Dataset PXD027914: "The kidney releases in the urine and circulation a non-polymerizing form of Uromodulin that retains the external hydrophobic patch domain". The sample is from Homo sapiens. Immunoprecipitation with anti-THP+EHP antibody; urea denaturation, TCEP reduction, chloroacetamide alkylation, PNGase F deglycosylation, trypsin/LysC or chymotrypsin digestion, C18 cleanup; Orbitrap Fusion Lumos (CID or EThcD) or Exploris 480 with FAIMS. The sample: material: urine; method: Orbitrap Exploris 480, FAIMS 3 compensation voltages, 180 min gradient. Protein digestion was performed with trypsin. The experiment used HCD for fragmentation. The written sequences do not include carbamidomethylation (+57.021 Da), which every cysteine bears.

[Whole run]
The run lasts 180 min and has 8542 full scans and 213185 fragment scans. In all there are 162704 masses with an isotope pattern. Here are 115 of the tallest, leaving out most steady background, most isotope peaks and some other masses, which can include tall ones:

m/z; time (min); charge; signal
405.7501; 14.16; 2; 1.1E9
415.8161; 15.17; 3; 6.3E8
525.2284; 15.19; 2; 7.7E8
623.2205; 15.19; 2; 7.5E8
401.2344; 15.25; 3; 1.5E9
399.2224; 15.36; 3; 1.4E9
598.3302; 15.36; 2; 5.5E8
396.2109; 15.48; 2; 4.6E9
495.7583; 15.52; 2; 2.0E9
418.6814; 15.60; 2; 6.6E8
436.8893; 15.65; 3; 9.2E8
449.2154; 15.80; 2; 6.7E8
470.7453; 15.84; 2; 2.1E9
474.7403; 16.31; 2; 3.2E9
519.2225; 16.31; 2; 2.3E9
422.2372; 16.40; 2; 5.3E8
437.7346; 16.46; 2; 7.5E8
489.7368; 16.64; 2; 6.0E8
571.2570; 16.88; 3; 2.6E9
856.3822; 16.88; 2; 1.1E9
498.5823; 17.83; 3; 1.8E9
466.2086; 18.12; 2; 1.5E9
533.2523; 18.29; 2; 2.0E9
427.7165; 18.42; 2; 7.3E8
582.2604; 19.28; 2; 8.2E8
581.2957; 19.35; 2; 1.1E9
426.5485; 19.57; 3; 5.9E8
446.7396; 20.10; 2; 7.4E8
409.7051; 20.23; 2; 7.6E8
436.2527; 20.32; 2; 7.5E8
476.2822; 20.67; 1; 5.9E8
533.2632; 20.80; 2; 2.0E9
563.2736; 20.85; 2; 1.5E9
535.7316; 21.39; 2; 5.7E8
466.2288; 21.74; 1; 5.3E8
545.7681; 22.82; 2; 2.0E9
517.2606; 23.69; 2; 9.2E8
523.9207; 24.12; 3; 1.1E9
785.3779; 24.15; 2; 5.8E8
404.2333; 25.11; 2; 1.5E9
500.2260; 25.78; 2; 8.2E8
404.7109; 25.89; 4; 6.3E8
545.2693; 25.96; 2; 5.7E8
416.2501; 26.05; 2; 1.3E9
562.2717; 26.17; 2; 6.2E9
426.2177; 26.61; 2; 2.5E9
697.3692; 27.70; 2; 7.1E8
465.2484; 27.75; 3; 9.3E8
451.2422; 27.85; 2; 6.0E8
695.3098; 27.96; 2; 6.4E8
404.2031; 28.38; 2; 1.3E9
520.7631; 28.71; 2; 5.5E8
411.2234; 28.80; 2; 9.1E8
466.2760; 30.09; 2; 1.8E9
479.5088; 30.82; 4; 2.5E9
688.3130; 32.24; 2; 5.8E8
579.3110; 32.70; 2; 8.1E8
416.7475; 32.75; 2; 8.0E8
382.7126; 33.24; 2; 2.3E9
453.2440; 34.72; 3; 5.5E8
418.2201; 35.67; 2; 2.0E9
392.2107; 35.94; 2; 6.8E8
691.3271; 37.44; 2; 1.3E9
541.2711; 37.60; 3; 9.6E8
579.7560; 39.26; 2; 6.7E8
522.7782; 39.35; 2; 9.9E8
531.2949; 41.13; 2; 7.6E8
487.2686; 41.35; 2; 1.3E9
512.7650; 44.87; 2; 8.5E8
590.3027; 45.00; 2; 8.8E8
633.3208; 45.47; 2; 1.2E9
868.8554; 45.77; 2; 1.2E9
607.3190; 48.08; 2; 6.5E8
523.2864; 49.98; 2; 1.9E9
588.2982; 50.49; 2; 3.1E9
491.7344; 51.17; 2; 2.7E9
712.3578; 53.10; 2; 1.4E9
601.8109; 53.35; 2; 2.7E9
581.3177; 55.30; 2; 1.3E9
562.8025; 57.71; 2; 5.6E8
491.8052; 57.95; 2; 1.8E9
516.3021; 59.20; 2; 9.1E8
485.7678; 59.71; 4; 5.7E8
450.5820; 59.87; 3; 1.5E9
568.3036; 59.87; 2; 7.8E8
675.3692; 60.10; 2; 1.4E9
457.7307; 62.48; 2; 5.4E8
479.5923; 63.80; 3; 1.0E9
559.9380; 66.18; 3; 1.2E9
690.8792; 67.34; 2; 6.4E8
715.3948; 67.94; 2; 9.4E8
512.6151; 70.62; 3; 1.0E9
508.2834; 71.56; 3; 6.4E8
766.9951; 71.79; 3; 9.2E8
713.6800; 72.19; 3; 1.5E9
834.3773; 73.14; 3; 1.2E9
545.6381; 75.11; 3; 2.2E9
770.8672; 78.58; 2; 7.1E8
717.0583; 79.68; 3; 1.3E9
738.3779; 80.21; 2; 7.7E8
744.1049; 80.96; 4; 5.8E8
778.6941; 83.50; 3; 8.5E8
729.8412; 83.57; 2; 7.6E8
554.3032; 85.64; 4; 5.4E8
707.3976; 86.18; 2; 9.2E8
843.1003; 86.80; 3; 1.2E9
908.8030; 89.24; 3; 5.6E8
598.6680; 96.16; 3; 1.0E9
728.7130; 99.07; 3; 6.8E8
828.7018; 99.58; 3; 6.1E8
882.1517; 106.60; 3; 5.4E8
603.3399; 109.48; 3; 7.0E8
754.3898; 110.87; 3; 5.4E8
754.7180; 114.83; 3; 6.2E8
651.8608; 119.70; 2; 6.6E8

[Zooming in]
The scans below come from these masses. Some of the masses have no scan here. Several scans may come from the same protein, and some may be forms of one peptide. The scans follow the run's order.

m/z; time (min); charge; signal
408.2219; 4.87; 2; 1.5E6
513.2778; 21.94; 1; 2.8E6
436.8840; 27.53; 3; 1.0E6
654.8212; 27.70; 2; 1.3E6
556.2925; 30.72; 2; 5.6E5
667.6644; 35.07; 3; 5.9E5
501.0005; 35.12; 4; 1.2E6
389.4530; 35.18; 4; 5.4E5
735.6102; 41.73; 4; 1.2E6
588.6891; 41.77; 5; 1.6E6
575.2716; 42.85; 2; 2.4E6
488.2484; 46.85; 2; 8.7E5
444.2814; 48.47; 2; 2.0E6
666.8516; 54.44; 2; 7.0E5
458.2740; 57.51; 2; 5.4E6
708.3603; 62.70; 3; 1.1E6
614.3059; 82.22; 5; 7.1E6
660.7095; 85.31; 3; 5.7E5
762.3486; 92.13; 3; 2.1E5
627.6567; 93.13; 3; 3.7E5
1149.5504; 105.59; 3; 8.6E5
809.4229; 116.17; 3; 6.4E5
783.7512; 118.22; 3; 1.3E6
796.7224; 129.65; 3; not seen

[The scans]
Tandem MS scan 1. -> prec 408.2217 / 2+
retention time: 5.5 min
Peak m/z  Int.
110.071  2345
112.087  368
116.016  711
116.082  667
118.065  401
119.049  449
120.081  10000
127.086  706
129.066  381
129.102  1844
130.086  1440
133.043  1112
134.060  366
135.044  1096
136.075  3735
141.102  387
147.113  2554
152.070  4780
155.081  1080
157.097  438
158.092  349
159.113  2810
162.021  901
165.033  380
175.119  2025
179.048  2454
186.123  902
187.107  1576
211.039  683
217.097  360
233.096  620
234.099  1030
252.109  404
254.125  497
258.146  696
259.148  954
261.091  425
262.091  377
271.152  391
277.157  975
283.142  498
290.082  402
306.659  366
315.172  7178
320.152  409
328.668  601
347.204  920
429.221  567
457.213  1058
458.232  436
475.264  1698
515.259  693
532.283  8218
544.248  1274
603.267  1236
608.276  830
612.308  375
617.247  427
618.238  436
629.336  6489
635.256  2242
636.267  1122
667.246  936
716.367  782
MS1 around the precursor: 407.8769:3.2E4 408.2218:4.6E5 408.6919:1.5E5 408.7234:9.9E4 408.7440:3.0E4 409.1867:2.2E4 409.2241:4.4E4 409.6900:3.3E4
Best match: VSPGQTAR (0.99)
Protein: Immunoglobulin lambda variable 3-25 (IGLV3-25, P01717) (or a close relative)
Assignments: R-NH3 immonium 112.087, y1-NH3 158.092, a2 159.113, y1 175.119, b2 187.107, internal PGQ 283.142, y6-NH3 2+ 306.659, y6 2+ 315.172, y3 347.204, y4-NH3 458.232, y4 475.264, y5-NH3 515.259, y5 532.283, y6-NH3 612.308, y6 629.336, y7 716.367

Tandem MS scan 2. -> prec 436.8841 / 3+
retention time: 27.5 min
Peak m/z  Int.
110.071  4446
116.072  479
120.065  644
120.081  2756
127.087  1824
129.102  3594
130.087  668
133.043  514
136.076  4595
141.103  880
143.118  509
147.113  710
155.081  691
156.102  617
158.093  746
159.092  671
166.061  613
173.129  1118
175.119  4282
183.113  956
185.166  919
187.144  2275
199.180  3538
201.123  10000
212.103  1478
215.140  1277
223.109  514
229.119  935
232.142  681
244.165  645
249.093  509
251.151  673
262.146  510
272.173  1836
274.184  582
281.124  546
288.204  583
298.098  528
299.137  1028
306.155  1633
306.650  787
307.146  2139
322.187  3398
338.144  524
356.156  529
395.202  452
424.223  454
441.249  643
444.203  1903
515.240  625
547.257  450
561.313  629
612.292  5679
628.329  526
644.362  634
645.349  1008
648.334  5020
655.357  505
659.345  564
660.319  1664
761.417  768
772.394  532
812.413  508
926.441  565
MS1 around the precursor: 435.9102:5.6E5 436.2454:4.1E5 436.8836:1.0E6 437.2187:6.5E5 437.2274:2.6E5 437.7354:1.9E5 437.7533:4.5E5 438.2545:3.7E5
Best match: DLGPNSIPAHCK (0.99)
Protein: Protocadherin-19 (PCDH19, Q8TAB3) (or a close relative)
Assignments: H immonium 110.071, y1-H2O 129.102, y1-NH3 130.087, C(cam) immonium 133.043, y1 147.113, a2 201.123, b2 229.119, internal PNS-H2O 281.124, internal PNS 299.137, internal PAH 306.155, y5 2+ 306.650, y2 307.146, internal GPNS 356.156, y3 444.203, y4 515.240, y5 612.292, y7 812.413

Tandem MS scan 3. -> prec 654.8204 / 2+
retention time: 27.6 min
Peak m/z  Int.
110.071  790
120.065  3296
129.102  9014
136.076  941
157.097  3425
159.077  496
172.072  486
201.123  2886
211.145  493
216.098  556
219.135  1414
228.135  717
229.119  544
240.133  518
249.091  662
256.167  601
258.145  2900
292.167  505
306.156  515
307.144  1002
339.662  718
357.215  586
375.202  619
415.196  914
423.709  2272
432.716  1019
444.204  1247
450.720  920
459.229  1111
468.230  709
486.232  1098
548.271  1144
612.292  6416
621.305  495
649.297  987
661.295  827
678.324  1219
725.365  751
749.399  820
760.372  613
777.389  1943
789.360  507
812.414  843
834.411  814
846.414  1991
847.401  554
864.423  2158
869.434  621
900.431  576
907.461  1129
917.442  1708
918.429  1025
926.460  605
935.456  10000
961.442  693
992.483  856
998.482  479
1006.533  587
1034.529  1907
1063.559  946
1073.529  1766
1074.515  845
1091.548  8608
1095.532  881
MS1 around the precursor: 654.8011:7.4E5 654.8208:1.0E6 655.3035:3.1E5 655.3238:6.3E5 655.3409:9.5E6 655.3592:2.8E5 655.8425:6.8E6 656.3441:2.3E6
Same neutral mass as scan 2, at another charge and at about the same time. Recurring here: scan 2's b2, y2, y3, y5 and y7.
Best match: DLGPNSIPAHCK (0.99)
Protein: Protocadherin-19 (PCDH19, Q8TAB3) (or a close relative)
Assignments: H immonium 110.071, y1-H2O 129.102, a2 201.123, b2 229.119, a3 258.145, internal PAH 306.156, y2 307.144, y3 444.204, y5 612.292, y6 725.365, b8-NH3 777.389, y7 812.414, y8 926.460

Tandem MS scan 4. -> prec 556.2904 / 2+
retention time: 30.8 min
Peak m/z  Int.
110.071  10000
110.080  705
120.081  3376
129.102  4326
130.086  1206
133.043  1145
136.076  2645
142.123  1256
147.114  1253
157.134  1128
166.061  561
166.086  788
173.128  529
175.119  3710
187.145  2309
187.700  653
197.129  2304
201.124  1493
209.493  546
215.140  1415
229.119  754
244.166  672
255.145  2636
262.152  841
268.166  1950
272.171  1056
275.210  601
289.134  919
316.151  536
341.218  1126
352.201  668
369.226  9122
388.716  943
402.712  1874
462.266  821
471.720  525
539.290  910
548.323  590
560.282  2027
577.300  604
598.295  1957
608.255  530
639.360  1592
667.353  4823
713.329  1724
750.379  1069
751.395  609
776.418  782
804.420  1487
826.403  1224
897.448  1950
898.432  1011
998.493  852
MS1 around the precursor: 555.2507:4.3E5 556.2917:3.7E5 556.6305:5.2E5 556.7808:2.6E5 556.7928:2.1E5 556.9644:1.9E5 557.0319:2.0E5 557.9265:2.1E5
Best match: ITALDGGDPPR (0.99)
Protein: Protocadherin-19 (PCDH19, Q8TAB3) (or a close relative)
Assignments: y1 175.119, a2 187.145, b2-H2O 197.129, b2 215.140, y2-NH3 255.145, b3-H2O 268.166, y2 272.171, y3-NH3 352.201, y3 369.226, y6 598.295, y7 713.329, y8 826.403, y9 897.448, y10 998.493

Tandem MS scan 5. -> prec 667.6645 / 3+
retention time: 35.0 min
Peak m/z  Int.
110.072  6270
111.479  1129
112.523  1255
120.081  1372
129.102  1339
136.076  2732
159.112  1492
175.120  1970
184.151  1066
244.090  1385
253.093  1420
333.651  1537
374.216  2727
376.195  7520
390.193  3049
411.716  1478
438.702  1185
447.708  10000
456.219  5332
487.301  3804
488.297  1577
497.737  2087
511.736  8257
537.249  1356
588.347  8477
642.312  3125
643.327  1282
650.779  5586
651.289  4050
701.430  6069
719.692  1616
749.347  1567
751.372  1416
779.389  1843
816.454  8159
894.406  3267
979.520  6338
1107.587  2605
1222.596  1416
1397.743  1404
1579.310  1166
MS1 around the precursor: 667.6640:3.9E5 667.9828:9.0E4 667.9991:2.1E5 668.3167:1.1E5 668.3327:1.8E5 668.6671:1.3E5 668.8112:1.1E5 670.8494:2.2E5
Best match: LDREQHDQYN[Deamidated]LTIQAR (0.99)
Protein: Protocadherin-19 (PCDH19, Q8TAB3)
Assignments: H immonium 110.072, Y immonium 136.076, y1 175.120, internal HD 253.093, y3 374.216, b6 2+ 390.193, b7-H2O 2+ 438.702, b7 2+ 447.708, y4 487.301, b8 2+ 511.736, y5 588.347, b5 642.312, b10 2+ 650.779, y6 701.430, b12-NH3 2+ 749.347, b6 779.389, y7 816.454, b7 894.406, y8 979.520, y9 1107.587, y10 1222.596

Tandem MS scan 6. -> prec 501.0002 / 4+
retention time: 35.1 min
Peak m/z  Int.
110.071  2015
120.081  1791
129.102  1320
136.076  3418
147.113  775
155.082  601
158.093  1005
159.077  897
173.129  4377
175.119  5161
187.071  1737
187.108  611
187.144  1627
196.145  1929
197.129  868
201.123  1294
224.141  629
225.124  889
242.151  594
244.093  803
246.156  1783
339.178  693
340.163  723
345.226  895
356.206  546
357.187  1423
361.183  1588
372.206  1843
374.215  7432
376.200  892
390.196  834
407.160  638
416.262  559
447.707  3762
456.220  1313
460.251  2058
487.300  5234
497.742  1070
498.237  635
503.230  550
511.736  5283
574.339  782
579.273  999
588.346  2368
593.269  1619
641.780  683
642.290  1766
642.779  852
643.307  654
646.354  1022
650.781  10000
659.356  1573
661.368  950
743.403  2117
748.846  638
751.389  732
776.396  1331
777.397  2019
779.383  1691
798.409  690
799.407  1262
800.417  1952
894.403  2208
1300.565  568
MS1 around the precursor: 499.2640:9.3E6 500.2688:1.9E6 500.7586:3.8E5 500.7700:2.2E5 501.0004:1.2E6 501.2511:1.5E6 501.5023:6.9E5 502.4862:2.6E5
Same neutral mass as scan 5, in a different charge state and at about the same time. Shared peaks include scan 5's b7, b7 2+, b8 2+, b10 2+, y1, y3, y4 and y5.
Best match: LDREQHDQYN[Deamidated]LTIQAR (0.99)
Protein: Protocadherin-19 (PCDH19, Q8TAB3)
Assignments: H immonium 110.071, Y immonium 136.076, y1-NH3 158.093, y1 175.119, a2 201.123, internal IQ 242.151, internal DQ 244.093, y2 246.156, y3-H2O 356.206, y3-NH3 357.187, y3 374.215, b6 2+ 390.196, b7 2+ 447.707, y4 487.300, b8 2+ 511.736, y5 588.346, b9 2+ 593.269, b10-H2O 2+ 641.780, b10 2+ 650.781, b12-H2O 2+ 748.846, a6 751.389, b6 779.383, b7 894.403, b10 1300.565

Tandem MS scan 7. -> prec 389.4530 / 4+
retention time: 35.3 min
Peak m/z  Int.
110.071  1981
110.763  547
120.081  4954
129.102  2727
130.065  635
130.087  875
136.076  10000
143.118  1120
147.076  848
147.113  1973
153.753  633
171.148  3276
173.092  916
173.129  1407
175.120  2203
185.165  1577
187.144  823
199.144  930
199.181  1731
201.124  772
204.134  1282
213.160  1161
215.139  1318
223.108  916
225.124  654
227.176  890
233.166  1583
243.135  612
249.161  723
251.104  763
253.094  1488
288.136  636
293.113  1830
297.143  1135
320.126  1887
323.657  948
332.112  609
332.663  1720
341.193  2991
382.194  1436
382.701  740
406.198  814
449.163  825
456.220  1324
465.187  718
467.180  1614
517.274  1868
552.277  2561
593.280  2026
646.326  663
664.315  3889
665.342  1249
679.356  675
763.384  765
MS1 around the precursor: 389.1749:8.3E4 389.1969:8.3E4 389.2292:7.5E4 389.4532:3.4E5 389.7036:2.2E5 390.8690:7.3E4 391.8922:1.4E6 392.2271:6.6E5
Best match: SSYELIVVAHDHGK (0.99)
Protein: Protocadherin-19 (PCDH19, Q8TAB3)
Assignments: H immonium 110.071, y1-H2O 129.102, y1-NH3 130.087, Y immonium 136.076, a2 147.076, y1 147.113, internal VV-CO 171.148, internal IV-CO 185.165, internal VV 199.144, internal LI-CO 199.181, y2 204.134, internal IV 213.160, internal EL-CO 215.139, internal SY-CO 223.108, internal EL-H2O 225.124, internal LI 227.176, internal EL 243.135, internal SY 251.104, internal HD 253.094, y5-H2O 2+ 288.136, internal YE 293.113, y5 2+ 297.143, b3-H2O 320.126, y6-H2O 2+ 323.657, y6 2+ 332.663, y3 341.193, y7 2+ 382.194, internal YEL 406.198, b4-H2O 449.163, y4 456.220, b4 467.180, y5 593.280, y6 664.315, y7 763.384

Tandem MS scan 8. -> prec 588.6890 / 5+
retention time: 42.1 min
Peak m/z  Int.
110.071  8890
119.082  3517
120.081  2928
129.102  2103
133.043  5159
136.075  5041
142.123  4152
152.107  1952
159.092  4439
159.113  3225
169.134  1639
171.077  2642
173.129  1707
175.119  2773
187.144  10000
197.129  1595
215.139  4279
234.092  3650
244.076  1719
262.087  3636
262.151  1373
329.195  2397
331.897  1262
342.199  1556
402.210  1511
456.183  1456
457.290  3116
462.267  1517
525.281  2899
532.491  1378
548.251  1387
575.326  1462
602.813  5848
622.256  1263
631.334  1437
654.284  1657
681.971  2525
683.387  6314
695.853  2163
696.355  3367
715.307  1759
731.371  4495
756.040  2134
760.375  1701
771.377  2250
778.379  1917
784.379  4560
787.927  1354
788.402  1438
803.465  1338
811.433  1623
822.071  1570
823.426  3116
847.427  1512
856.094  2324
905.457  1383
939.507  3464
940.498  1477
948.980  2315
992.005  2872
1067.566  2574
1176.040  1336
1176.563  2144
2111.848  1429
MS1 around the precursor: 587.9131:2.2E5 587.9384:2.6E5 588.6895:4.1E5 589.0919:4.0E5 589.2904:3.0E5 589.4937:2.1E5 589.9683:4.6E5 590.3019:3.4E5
Best match: LTCTLSSGHSSYAIAWHQQQPEKGPR (0.99)
Protein: Immunoglobulin lambda variable 4-69 (IGLV4-69, A0A075B6H9)
Assignments: H immonium 110.071, C(cam) immonium 133.043, Y immonium 136.075, W immonium 159.092, y1 175.119, a2 187.144, b2-H2O 197.129, b2 215.139, internal TC-CO 234.092, internal TC-H2O 244.076, internal TC 262.087, y3 329.195, y6 2+ 342.199, y10 3+ 402.210, y4 457.290, y9-H2O 2+ 525.281, y10 2+ 602.813, y6 683.387, y11 2+ 695.853, y11 2+ iso1 696.355, y12 2+ 731.371, y21 3+ 784.379, y13 2+ 787.927, y7 811.433, y22 3+ 822.071, y14 2+ 823.426, y8 939.507, y17 2+ 992.005, y9 1067.566

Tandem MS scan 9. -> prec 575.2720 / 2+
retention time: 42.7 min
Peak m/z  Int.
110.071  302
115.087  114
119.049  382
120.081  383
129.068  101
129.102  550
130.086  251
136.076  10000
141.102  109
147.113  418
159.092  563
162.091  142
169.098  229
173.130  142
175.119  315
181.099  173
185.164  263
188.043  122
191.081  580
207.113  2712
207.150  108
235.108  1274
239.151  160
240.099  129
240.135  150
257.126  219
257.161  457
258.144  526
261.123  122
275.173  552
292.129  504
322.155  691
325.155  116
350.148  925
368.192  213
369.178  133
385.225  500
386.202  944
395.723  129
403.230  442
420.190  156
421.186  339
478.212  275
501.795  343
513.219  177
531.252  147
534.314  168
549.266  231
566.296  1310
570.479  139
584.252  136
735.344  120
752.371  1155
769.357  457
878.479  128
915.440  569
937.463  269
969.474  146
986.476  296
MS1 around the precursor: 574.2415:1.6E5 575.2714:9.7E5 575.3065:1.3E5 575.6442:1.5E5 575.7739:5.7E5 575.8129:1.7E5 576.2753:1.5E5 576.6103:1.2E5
Best match: YAYWYQQK (0.99)
Protein: Immunoglobulin lambda variable 3-25 (IGLV3-25, P01717) (or a close relative)
Assignments: y1-H2O 129.102, y1-NH3 130.086, Y immonium 136.076, y1 147.113, W immonium 159.092, a2 207.113, b2 235.108, internal QQ 257.126, y2-H2O 257.161, y2-NH3 258.144, y2 275.173, internal YQ 292.129, y3-NH3 386.202, y3 403.230, internal YQQ 420.190, internal AYW 421.186, internal WYQ 478.212, y4-NH3 549.266, y4 566.296, b4 584.252, y5-NH3 735.344, y5 752.371, y6 915.440, y7 986.476

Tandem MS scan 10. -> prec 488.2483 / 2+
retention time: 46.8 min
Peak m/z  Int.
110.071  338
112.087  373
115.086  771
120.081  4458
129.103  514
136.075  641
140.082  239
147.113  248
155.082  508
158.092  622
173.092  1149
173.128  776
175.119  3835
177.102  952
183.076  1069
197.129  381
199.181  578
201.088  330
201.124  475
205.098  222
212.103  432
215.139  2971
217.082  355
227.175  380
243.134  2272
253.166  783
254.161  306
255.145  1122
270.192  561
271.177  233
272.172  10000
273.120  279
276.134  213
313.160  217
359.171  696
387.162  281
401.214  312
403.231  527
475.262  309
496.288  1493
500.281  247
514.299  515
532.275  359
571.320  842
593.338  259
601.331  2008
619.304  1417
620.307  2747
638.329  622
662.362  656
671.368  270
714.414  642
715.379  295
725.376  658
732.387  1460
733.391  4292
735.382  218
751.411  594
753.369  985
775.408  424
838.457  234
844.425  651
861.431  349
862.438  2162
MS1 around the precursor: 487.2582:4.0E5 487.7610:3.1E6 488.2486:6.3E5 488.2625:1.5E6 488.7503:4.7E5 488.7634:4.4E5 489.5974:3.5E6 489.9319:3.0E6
Best match: EAGFALDPR (0.98)
Protein: Protocadherin-19 (PCDH19, Q8TAB3)
Assignments: R-NH3 immonium 112.087, F immonium 120.081, y1-NH3 158.092, a2 173.092, y1 175.119, b2-H2O 183.076, b2 201.088, y2-H2O 254.161, y2-NH3 255.145, y2 272.172, internal AGF 276.134, b4-H2O 387.162, y4 500.281, y5 571.320, y7 775.408

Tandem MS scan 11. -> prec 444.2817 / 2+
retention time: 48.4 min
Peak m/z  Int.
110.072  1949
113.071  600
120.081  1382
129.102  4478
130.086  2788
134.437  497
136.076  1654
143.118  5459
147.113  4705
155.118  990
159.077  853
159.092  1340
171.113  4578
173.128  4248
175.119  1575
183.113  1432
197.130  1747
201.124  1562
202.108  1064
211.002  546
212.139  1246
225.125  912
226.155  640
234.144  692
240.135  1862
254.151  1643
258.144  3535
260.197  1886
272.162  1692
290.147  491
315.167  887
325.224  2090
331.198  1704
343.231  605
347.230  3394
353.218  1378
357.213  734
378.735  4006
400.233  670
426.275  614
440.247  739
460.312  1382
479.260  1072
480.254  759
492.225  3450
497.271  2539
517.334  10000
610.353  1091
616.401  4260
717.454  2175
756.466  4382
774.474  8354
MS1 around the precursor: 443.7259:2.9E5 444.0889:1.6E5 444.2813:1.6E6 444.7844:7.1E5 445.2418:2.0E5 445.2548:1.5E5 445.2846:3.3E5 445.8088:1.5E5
Best match: LGTVGLSIK (0.99)
Protein: Protocadherin-19 (PCDH19, Q8TAB3)
Assignments: y1-H2O 129.102, y1-NH3 130.086, a2 143.118, y1 147.113, internal GT 159.077, b2 171.113, internal TV-CO 173.128, internal TV-H2O 183.113, internal TV 201.124, internal GTV-H2O 240.135, b3-H2O 254.151, internal GTV 258.144, y2 260.197, b3 272.162, internal GTVG 315.167, y3 347.230, b4-H2O 353.218, internal VGLS 357.213, y8-H2O 2+ 378.735, y4 460.312, y5 517.334, b7-H2O 610.353, y6 616.401, y7 717.454, y8-H2O 756.466, y8 774.474

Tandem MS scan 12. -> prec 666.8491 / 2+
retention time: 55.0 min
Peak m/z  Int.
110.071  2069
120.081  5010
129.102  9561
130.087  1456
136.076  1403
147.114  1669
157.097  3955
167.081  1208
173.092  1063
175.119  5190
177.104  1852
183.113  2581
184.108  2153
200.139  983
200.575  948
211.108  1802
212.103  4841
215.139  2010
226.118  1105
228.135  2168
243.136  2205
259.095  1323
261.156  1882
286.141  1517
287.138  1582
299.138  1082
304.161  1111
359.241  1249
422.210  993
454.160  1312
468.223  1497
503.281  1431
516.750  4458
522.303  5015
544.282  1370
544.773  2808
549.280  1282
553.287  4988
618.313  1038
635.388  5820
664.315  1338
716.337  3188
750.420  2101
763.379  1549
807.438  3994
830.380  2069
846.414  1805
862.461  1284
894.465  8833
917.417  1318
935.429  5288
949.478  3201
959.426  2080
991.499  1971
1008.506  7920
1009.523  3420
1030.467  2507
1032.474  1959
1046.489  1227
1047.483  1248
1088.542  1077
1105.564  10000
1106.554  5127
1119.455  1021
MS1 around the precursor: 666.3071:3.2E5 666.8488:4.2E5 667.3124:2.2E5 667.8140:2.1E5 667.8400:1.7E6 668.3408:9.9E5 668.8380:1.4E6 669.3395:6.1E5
Best match: INPNSGDIYALR (0.99)
Protein: Protocadherin-19 (PCDH19, Q8TAB3)
Assignments: Y immonium 136.076, y1 175.119, internal NP-CO 184.108, a2 200.139, b2-NH3 211.108, internal NP 212.103, b2 228.135, internal GDI 286.141, internal PNS 299.138, y3 359.241, b4-NH3 422.210, y4 522.303, y10-H2O 2+ 544.282, y10-NH3 2+ 544.773, y10 2+ 553.287, y5 635.388, y6 750.420, y7 807.438, y8 894.465, y9-NH3 991.499, y9 1008.506, y10-NH3 1088.542, y10 1105.564

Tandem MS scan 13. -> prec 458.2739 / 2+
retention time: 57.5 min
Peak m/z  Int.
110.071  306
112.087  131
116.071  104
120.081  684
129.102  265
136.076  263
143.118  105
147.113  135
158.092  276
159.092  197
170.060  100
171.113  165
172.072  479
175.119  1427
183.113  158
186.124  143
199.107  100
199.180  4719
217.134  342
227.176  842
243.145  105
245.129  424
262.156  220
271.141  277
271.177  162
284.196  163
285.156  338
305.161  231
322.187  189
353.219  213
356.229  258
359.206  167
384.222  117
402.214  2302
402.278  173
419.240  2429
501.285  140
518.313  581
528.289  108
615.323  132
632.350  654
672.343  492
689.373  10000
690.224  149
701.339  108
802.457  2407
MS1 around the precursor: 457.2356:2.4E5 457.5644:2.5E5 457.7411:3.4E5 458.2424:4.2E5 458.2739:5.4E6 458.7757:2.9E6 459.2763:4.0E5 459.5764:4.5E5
Best match: LLGNVPFR (0.99)
Protein: Protocadherin-19 (PCDH19, Q8TAB3)
Assignments: R-NH3 immonium 112.087, F immonium 120.081, internal LG-CO 143.118, y1-NH3 158.092, internal LG 171.113, internal GN 172.072, y1 175.119, a2 199.180, internal PF-CO 217.134, b2 227.176, internal PF 245.129, internal GNV 271.141, b3 284.196, internal LGN 285.156, y2-NH3 305.161, y2 322.187, internal LGNV 384.222, y3-NH3 402.214, y3 419.240, y4-NH3 501.285, y4 518.313, y5-NH3 615.323, y5 632.350, y6-NH3 672.343, y6 689.373, y7 802.457

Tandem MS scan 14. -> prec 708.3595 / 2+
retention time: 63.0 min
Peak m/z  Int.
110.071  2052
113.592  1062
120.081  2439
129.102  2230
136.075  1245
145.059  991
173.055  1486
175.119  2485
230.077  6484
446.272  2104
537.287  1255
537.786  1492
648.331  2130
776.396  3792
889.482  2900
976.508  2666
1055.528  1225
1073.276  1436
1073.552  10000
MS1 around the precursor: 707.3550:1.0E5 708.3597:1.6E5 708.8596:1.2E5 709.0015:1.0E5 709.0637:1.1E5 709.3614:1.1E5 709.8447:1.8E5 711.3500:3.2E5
Best match: DGGLPSLQSN[Deamidated]ATVR (0.98)
Protein: Protocadherin-19 (PCDH19, Q8TAB3)
Assignments: a2 145.059, b2 173.055, y1 175.119, b3 230.077, y4 446.272, y10 2+ 537.287, y10 2+ iso1 537.786, y6 648.331, y7 776.396, y8 889.482, y9 976.508, y10 1073.552

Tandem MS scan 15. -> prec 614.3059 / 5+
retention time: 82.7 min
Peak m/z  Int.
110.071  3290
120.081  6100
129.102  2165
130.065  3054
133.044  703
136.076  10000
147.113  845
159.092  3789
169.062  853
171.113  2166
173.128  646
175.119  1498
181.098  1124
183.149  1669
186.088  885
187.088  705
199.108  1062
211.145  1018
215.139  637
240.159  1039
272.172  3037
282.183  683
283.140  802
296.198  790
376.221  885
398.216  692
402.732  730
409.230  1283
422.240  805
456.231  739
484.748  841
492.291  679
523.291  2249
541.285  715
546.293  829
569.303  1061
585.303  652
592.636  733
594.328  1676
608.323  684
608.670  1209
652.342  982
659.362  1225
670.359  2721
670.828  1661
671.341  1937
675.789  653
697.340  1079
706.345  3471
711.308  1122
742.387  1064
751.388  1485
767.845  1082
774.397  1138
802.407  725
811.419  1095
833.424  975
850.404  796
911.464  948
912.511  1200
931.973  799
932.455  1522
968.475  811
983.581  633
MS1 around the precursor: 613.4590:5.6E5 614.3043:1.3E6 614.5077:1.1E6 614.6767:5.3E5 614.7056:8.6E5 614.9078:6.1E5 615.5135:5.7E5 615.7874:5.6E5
Best match: unidentified

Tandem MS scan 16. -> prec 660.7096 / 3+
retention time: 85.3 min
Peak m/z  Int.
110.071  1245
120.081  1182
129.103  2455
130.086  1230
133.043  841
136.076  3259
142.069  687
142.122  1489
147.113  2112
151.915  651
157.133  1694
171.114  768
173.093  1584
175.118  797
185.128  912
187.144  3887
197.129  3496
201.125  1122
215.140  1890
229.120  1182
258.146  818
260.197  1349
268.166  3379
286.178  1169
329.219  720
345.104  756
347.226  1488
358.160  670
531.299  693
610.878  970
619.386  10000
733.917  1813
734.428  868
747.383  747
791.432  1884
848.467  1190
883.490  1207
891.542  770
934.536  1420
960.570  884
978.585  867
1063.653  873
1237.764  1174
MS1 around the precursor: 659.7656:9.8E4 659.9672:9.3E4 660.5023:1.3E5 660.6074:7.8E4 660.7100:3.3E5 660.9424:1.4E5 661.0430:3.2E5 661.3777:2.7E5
Compared with scan 11, the neutral mass is about 1092.56 Da heavier. Recurring here: scan 11's y1, y2 and y3.
Best match: ITALDGGDPPRLGTVGLSIK (0.90)
Protein: Protocadherin-19 (PCDH19, Q8TAB3)
Assignments: y1-H2O 129.103, y1-NH3 130.086, y1 147.113, internal AL-CO 157.133, internal LG 171.114, internal TA 173.093, internal AL 185.128, a2 187.144, b2-H2O 197.129, internal TV 201.125, b2 215.140, internal LD 229.120, internal GTV 258.146, y2 260.197, b3-H2O 268.166, b3 286.178, y3-H2O 329.219, internal DGGD 345.104, y3 347.226, y12-NH3 2+ 610.878, y12 2+ 619.386, y15 2+ 733.917, y16 2+ 791.432, y18 2+ 883.490, y12 1237.764

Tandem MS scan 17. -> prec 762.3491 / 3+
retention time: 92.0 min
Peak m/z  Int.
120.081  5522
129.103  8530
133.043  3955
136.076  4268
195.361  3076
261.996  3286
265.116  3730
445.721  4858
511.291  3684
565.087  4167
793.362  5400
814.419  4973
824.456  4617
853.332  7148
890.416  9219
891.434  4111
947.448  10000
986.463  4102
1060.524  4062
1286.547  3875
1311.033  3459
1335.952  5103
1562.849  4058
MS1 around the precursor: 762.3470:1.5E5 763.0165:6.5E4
Best match: M[Oxidation]TN[Deamidated]STVSDVLCIGPPEYQEK (0.85); or anything else (0.15)
Protein: Leucine-rich repeat LGI family member 2 (LGI2, Q8N0V4)
Assignments: y1-H2O 129.103, C(cam) immonium 133.043, Y immonium 136.076, y7 2+ 445.721, y6 793.362, b8 853.332, y7 890.416, y8 947.448, y9 1060.524

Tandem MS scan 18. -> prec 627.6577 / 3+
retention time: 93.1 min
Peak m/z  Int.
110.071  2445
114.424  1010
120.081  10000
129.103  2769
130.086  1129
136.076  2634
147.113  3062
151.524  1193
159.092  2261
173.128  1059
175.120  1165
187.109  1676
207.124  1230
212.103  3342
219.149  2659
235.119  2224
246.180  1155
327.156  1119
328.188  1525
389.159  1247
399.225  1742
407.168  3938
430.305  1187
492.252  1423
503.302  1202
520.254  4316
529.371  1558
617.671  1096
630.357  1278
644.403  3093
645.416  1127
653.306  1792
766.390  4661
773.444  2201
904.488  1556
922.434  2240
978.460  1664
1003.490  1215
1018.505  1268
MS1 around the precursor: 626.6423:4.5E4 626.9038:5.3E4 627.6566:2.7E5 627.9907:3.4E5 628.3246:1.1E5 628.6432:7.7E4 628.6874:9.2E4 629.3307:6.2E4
Best match: FVPHGDIPNMEDVLAVK (0.99)
Protein: Leucine-rich repeat LGI family member 2 (LGI2, Q8N0V4)
Assignments: H immonium 110.071, F immonium 120.081, y1-H2O 129.103, y1-NH3 130.086, y1 147.113, internal PH-CO 207.124, internal PN 212.103, a2 219.149, internal PH 235.119, y2 246.180, b6 2+ 327.156, internal DVL 328.188, internal DVLA 399.225, internal PHGD 407.168, y4 430.305, internal PHGDI 520.254, y5 529.371, y6 644.403, b6 653.306, b7 766.390, y7 773.444, y8 904.488

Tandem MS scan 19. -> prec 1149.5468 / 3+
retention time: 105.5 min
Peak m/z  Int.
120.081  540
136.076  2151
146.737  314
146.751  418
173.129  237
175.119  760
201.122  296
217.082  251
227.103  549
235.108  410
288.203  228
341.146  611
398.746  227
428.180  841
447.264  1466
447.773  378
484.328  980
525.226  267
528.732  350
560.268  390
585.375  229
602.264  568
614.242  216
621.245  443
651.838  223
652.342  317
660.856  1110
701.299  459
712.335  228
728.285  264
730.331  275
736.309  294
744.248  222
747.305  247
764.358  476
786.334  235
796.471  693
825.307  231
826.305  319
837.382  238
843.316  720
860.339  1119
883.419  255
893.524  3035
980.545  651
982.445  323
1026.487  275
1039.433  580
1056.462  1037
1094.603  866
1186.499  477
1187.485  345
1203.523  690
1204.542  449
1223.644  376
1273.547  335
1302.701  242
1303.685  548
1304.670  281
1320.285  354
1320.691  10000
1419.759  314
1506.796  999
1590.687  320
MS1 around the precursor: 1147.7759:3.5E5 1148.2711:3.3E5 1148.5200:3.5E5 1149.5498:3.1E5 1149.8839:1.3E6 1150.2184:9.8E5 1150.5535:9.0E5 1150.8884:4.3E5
Best match: VTDSNDNNPVFSESTYAVSVPENSPPNTPVIR (0.99)
Protein: Protocadherin-19 (PCDH19, Q8TAB3)
Assignments: F immonium 120.081, Y immonium 136.076, a2 173.129, y1 175.119, b2 201.122, internal TD 217.082, internal PE 227.103, internal FS 235.108, y2 288.203, internal PEN 341.146, internal PENS 428.180, y8 2+ 447.264, y4 484.328, y5 585.375, b6-H2O 614.242, y12-H2O 2+ 651.838, y12-NH3 2+ 652.342, y12 2+ 660.856, b7-H2O 728.285, y7 796.471, b8-NH3 843.316, b8 860.339, y8 893.524, y9 980.545, b10-NH3 1039.433, b10 1056.462, y10 1094.603, b11-NH3 1186.499, b11 1203.523, y11 1223.644, b12-NH3 1273.547, y12-H2O 1302.701, y12-NH3 1303.685, y12 1320.691, y13 1419.759, y14 1506.796

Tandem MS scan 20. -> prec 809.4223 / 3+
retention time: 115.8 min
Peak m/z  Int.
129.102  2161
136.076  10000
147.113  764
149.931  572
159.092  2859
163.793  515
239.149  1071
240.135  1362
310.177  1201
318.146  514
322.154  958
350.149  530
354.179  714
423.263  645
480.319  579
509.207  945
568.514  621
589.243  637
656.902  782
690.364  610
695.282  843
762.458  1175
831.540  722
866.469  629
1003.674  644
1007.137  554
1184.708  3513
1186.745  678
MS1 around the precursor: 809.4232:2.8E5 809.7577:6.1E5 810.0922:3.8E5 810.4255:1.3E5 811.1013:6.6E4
Best match: [Gln->pyro-Glu]-QYAYWYQQKPGQAPVLVIYK (0.90)
Protein: Immunoglobulin lambda variable 3-25 (IGLV3-25, P01717)
Assignments: y1-H2O 129.102, Y immonium 136.076, y1 147.113, W immonium 159.092, y2 310.177, a3 318.146, internal YW-CO 322.154, internal YW 350.149, internal PGQA 354.179, y3 423.263, b4 509.207, y12 2+ 656.902, b5 695.282, y7 831.540, y11 1184.708

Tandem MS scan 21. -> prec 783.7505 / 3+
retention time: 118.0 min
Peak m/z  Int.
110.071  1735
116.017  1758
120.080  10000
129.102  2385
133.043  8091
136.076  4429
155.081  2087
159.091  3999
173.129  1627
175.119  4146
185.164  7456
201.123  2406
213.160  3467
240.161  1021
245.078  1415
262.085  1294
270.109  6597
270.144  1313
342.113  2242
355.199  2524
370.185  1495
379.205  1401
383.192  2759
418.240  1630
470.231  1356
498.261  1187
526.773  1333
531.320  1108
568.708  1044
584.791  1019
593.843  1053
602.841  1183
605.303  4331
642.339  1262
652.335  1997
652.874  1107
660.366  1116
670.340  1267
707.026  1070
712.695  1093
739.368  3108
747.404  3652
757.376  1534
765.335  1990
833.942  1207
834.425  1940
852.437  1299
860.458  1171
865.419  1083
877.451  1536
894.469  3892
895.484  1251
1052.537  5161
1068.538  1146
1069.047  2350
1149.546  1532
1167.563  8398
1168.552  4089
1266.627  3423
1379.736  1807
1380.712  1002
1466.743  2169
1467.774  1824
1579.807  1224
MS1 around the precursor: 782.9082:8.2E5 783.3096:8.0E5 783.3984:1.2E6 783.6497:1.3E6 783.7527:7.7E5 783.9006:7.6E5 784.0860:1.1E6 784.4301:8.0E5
Best match: IVPGDISSLSLVN[Deamidated]GTFSEIKDR with an M+1 precursor (0.90)
Protein: Leucine-rich repeat LGI family member 2 (LGI2, Q8N0V4)
Assignments: F immonium 120.080, internal PG 155.081, internal IS-CO 173.129, y1 175.119, a2 185.164, internal IS 201.123, b2 213.160, internal PGD 270.109, internal PGDI 383.192, y3 418.240, y8 2+ 498.261, y9 2+ 526.773, y4 531.320, y5 660.366, y20 3+ 712.695, y6 747.404, y15 2+ 833.942, y16 2+ 877.451, y7 894.469, y9 1052.537, y20 2+ 1068.538, y20 2+ iso1 1069.047, y10-H2O 1149.546, y10 1167.563, y11 1266.627, y13 1466.743

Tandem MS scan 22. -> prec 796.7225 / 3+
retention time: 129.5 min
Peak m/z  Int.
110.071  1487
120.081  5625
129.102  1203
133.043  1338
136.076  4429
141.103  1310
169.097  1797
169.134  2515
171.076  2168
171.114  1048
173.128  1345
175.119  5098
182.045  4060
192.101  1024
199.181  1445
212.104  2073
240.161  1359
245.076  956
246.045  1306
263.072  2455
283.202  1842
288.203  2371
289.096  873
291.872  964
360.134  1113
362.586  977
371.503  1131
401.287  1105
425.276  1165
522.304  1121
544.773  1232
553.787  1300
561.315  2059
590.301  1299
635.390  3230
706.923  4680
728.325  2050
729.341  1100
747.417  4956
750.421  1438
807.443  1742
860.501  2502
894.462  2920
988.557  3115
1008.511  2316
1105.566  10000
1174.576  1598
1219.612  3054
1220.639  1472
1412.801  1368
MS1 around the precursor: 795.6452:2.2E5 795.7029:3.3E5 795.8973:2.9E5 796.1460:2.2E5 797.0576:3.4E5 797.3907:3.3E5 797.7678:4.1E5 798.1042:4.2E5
Against scan 12, this peptide measures about 1055.46 Da heavier. Shared peaks include that scan's y1, y4, y5, y6, y7, y8, y9 and y10.
Best match: DM[Oxidation]PVFTYVSINPNSGDIYALR (0.99)
Protein: Protocadherin-19 (PCDH19, Q8TAB3)
Assignments: F immonium 120.081, Y immonium 136.076, y1 175.119, internal NP 212.104, b2 263.072, y2 288.203, y4 522.304, y10-NH3 2+ 544.773, y5 635.390, y6 750.421, y7 807.443, y8 894.462, y9 1008.511, y10 1105.566, y11 1219.612

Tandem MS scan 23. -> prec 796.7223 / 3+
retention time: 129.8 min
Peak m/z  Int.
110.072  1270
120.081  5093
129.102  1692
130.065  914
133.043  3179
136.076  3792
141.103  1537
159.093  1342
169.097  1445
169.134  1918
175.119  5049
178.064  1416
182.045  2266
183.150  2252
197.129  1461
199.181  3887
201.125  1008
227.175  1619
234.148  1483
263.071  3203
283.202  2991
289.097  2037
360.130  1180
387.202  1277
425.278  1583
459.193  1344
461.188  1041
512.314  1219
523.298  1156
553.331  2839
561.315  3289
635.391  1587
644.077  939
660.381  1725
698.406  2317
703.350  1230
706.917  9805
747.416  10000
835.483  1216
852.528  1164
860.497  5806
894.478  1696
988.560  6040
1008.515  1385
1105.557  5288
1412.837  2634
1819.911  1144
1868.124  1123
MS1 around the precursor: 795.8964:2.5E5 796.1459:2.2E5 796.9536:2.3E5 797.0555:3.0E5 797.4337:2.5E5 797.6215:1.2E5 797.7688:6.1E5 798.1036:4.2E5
The same precursor as scan 22 and at about the same time. The peaks in common include that scan's b2, y1, y5, y8, y9 and y10.
Best match: DM[Oxidation]PVFTYVSINPNSGDIYALR (0.90)
Protein: Protocadherin-19 (PCDH19, Q8TAB3)
Assignments: F immonium 120.081, Y immonium 136.076, y1 175.119, b2 263.071, b4 459.193, y5 635.391, y8 894.478, y9 1008.515, y10 1105.557

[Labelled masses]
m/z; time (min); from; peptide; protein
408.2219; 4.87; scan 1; VSPGQTAR; IGLV3-25 (or a close relative)
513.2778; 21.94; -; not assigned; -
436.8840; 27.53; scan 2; DLGPNSIPAHCK; PCDH19 (or a close relative)
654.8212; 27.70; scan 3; DLGPNSIPAHCK; PCDH19 (or a close relative)
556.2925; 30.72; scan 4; ITALDGGDPPR; PCDH19 (or a close relative)
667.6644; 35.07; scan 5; LDREQHDQYN[Deamidated]LTIQAR; PCDH19
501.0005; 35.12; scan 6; LDREQHDQYN[Deamidated]LTIQAR; PCDH19
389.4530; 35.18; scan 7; SSYELIVVAHDHGK; PCDH19
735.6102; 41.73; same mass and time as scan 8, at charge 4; LTCTLSSGHSSYAIAWHQQQPEKGPR; IGLV4-69
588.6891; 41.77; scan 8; LTCTLSSGHSSYAIAWHQQQPEKGPR; IGLV4-69
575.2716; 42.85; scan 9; YAYWYQQK; IGLV3-25 (or a close relative)
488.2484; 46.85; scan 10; EAGFALDPR; PCDH19
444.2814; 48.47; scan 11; LGTVGLSIK; PCDH19
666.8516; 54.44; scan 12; INPNSGDIYALR; PCDH19
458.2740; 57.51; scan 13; LLGNVPFR; PCDH19
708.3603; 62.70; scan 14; DGGLPSLQSN[Deamidated]ATVR; PCDH19
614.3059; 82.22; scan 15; not assigned; -
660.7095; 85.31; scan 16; ITALDGGDPPRLGTVGLSIK; PCDH19
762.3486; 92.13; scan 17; M[Oxidation]TN[Deamidated]STVSDVLCIGPPEYQEK; LGI2
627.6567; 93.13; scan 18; FVPHGDIPNMEDVLAVK; LGI2
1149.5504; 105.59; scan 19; VTDSNDNNPVFSESTYAVSVPENSPPNTPVIR; PCDH19
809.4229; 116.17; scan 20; [Gln->pyro-Glu]-QYAYWYQQKPGQAPVLVIYK; IGLV3-25
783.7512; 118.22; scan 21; IVPGDISSLSLVN[Deamidated]GTFSEIKDR with an M+1 precursor; LGI2
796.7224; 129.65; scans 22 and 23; DM[Oxidation]PVFTYVSINPNSGDIYALR; PCDH19

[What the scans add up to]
- Scans 1, 9 and 20: 3 peptides of Immunoglobulin lambda variable 3-25 (IGLV3-25, P01717). These scans cover residues 31-38 and 49-68 of its 112 residues. 2 of the peptides could also come from a close relative.
- Scans 2, 3, 4, 5, 6, 7, 10, 11, 12, 13, 14, 16, 19, 22 and 23: 12 peptides of Protocadherin-19 (PCDH19, Q8TAB3). These scans cover residues 48-56, 208-259, 320-331, 388-395, 411-426, 499-519, 537-550 and 636-649 of its 1148 residues. 2 of the peptides could also come from a close relative.
- Scans 17, 18 and 21: 3 peptides of Leucine-rich repeat LGI family member 2 (LGI2, Q8N0V4). These scans cover residues 58-79, 184-203 and 408-424 of its 545 residues.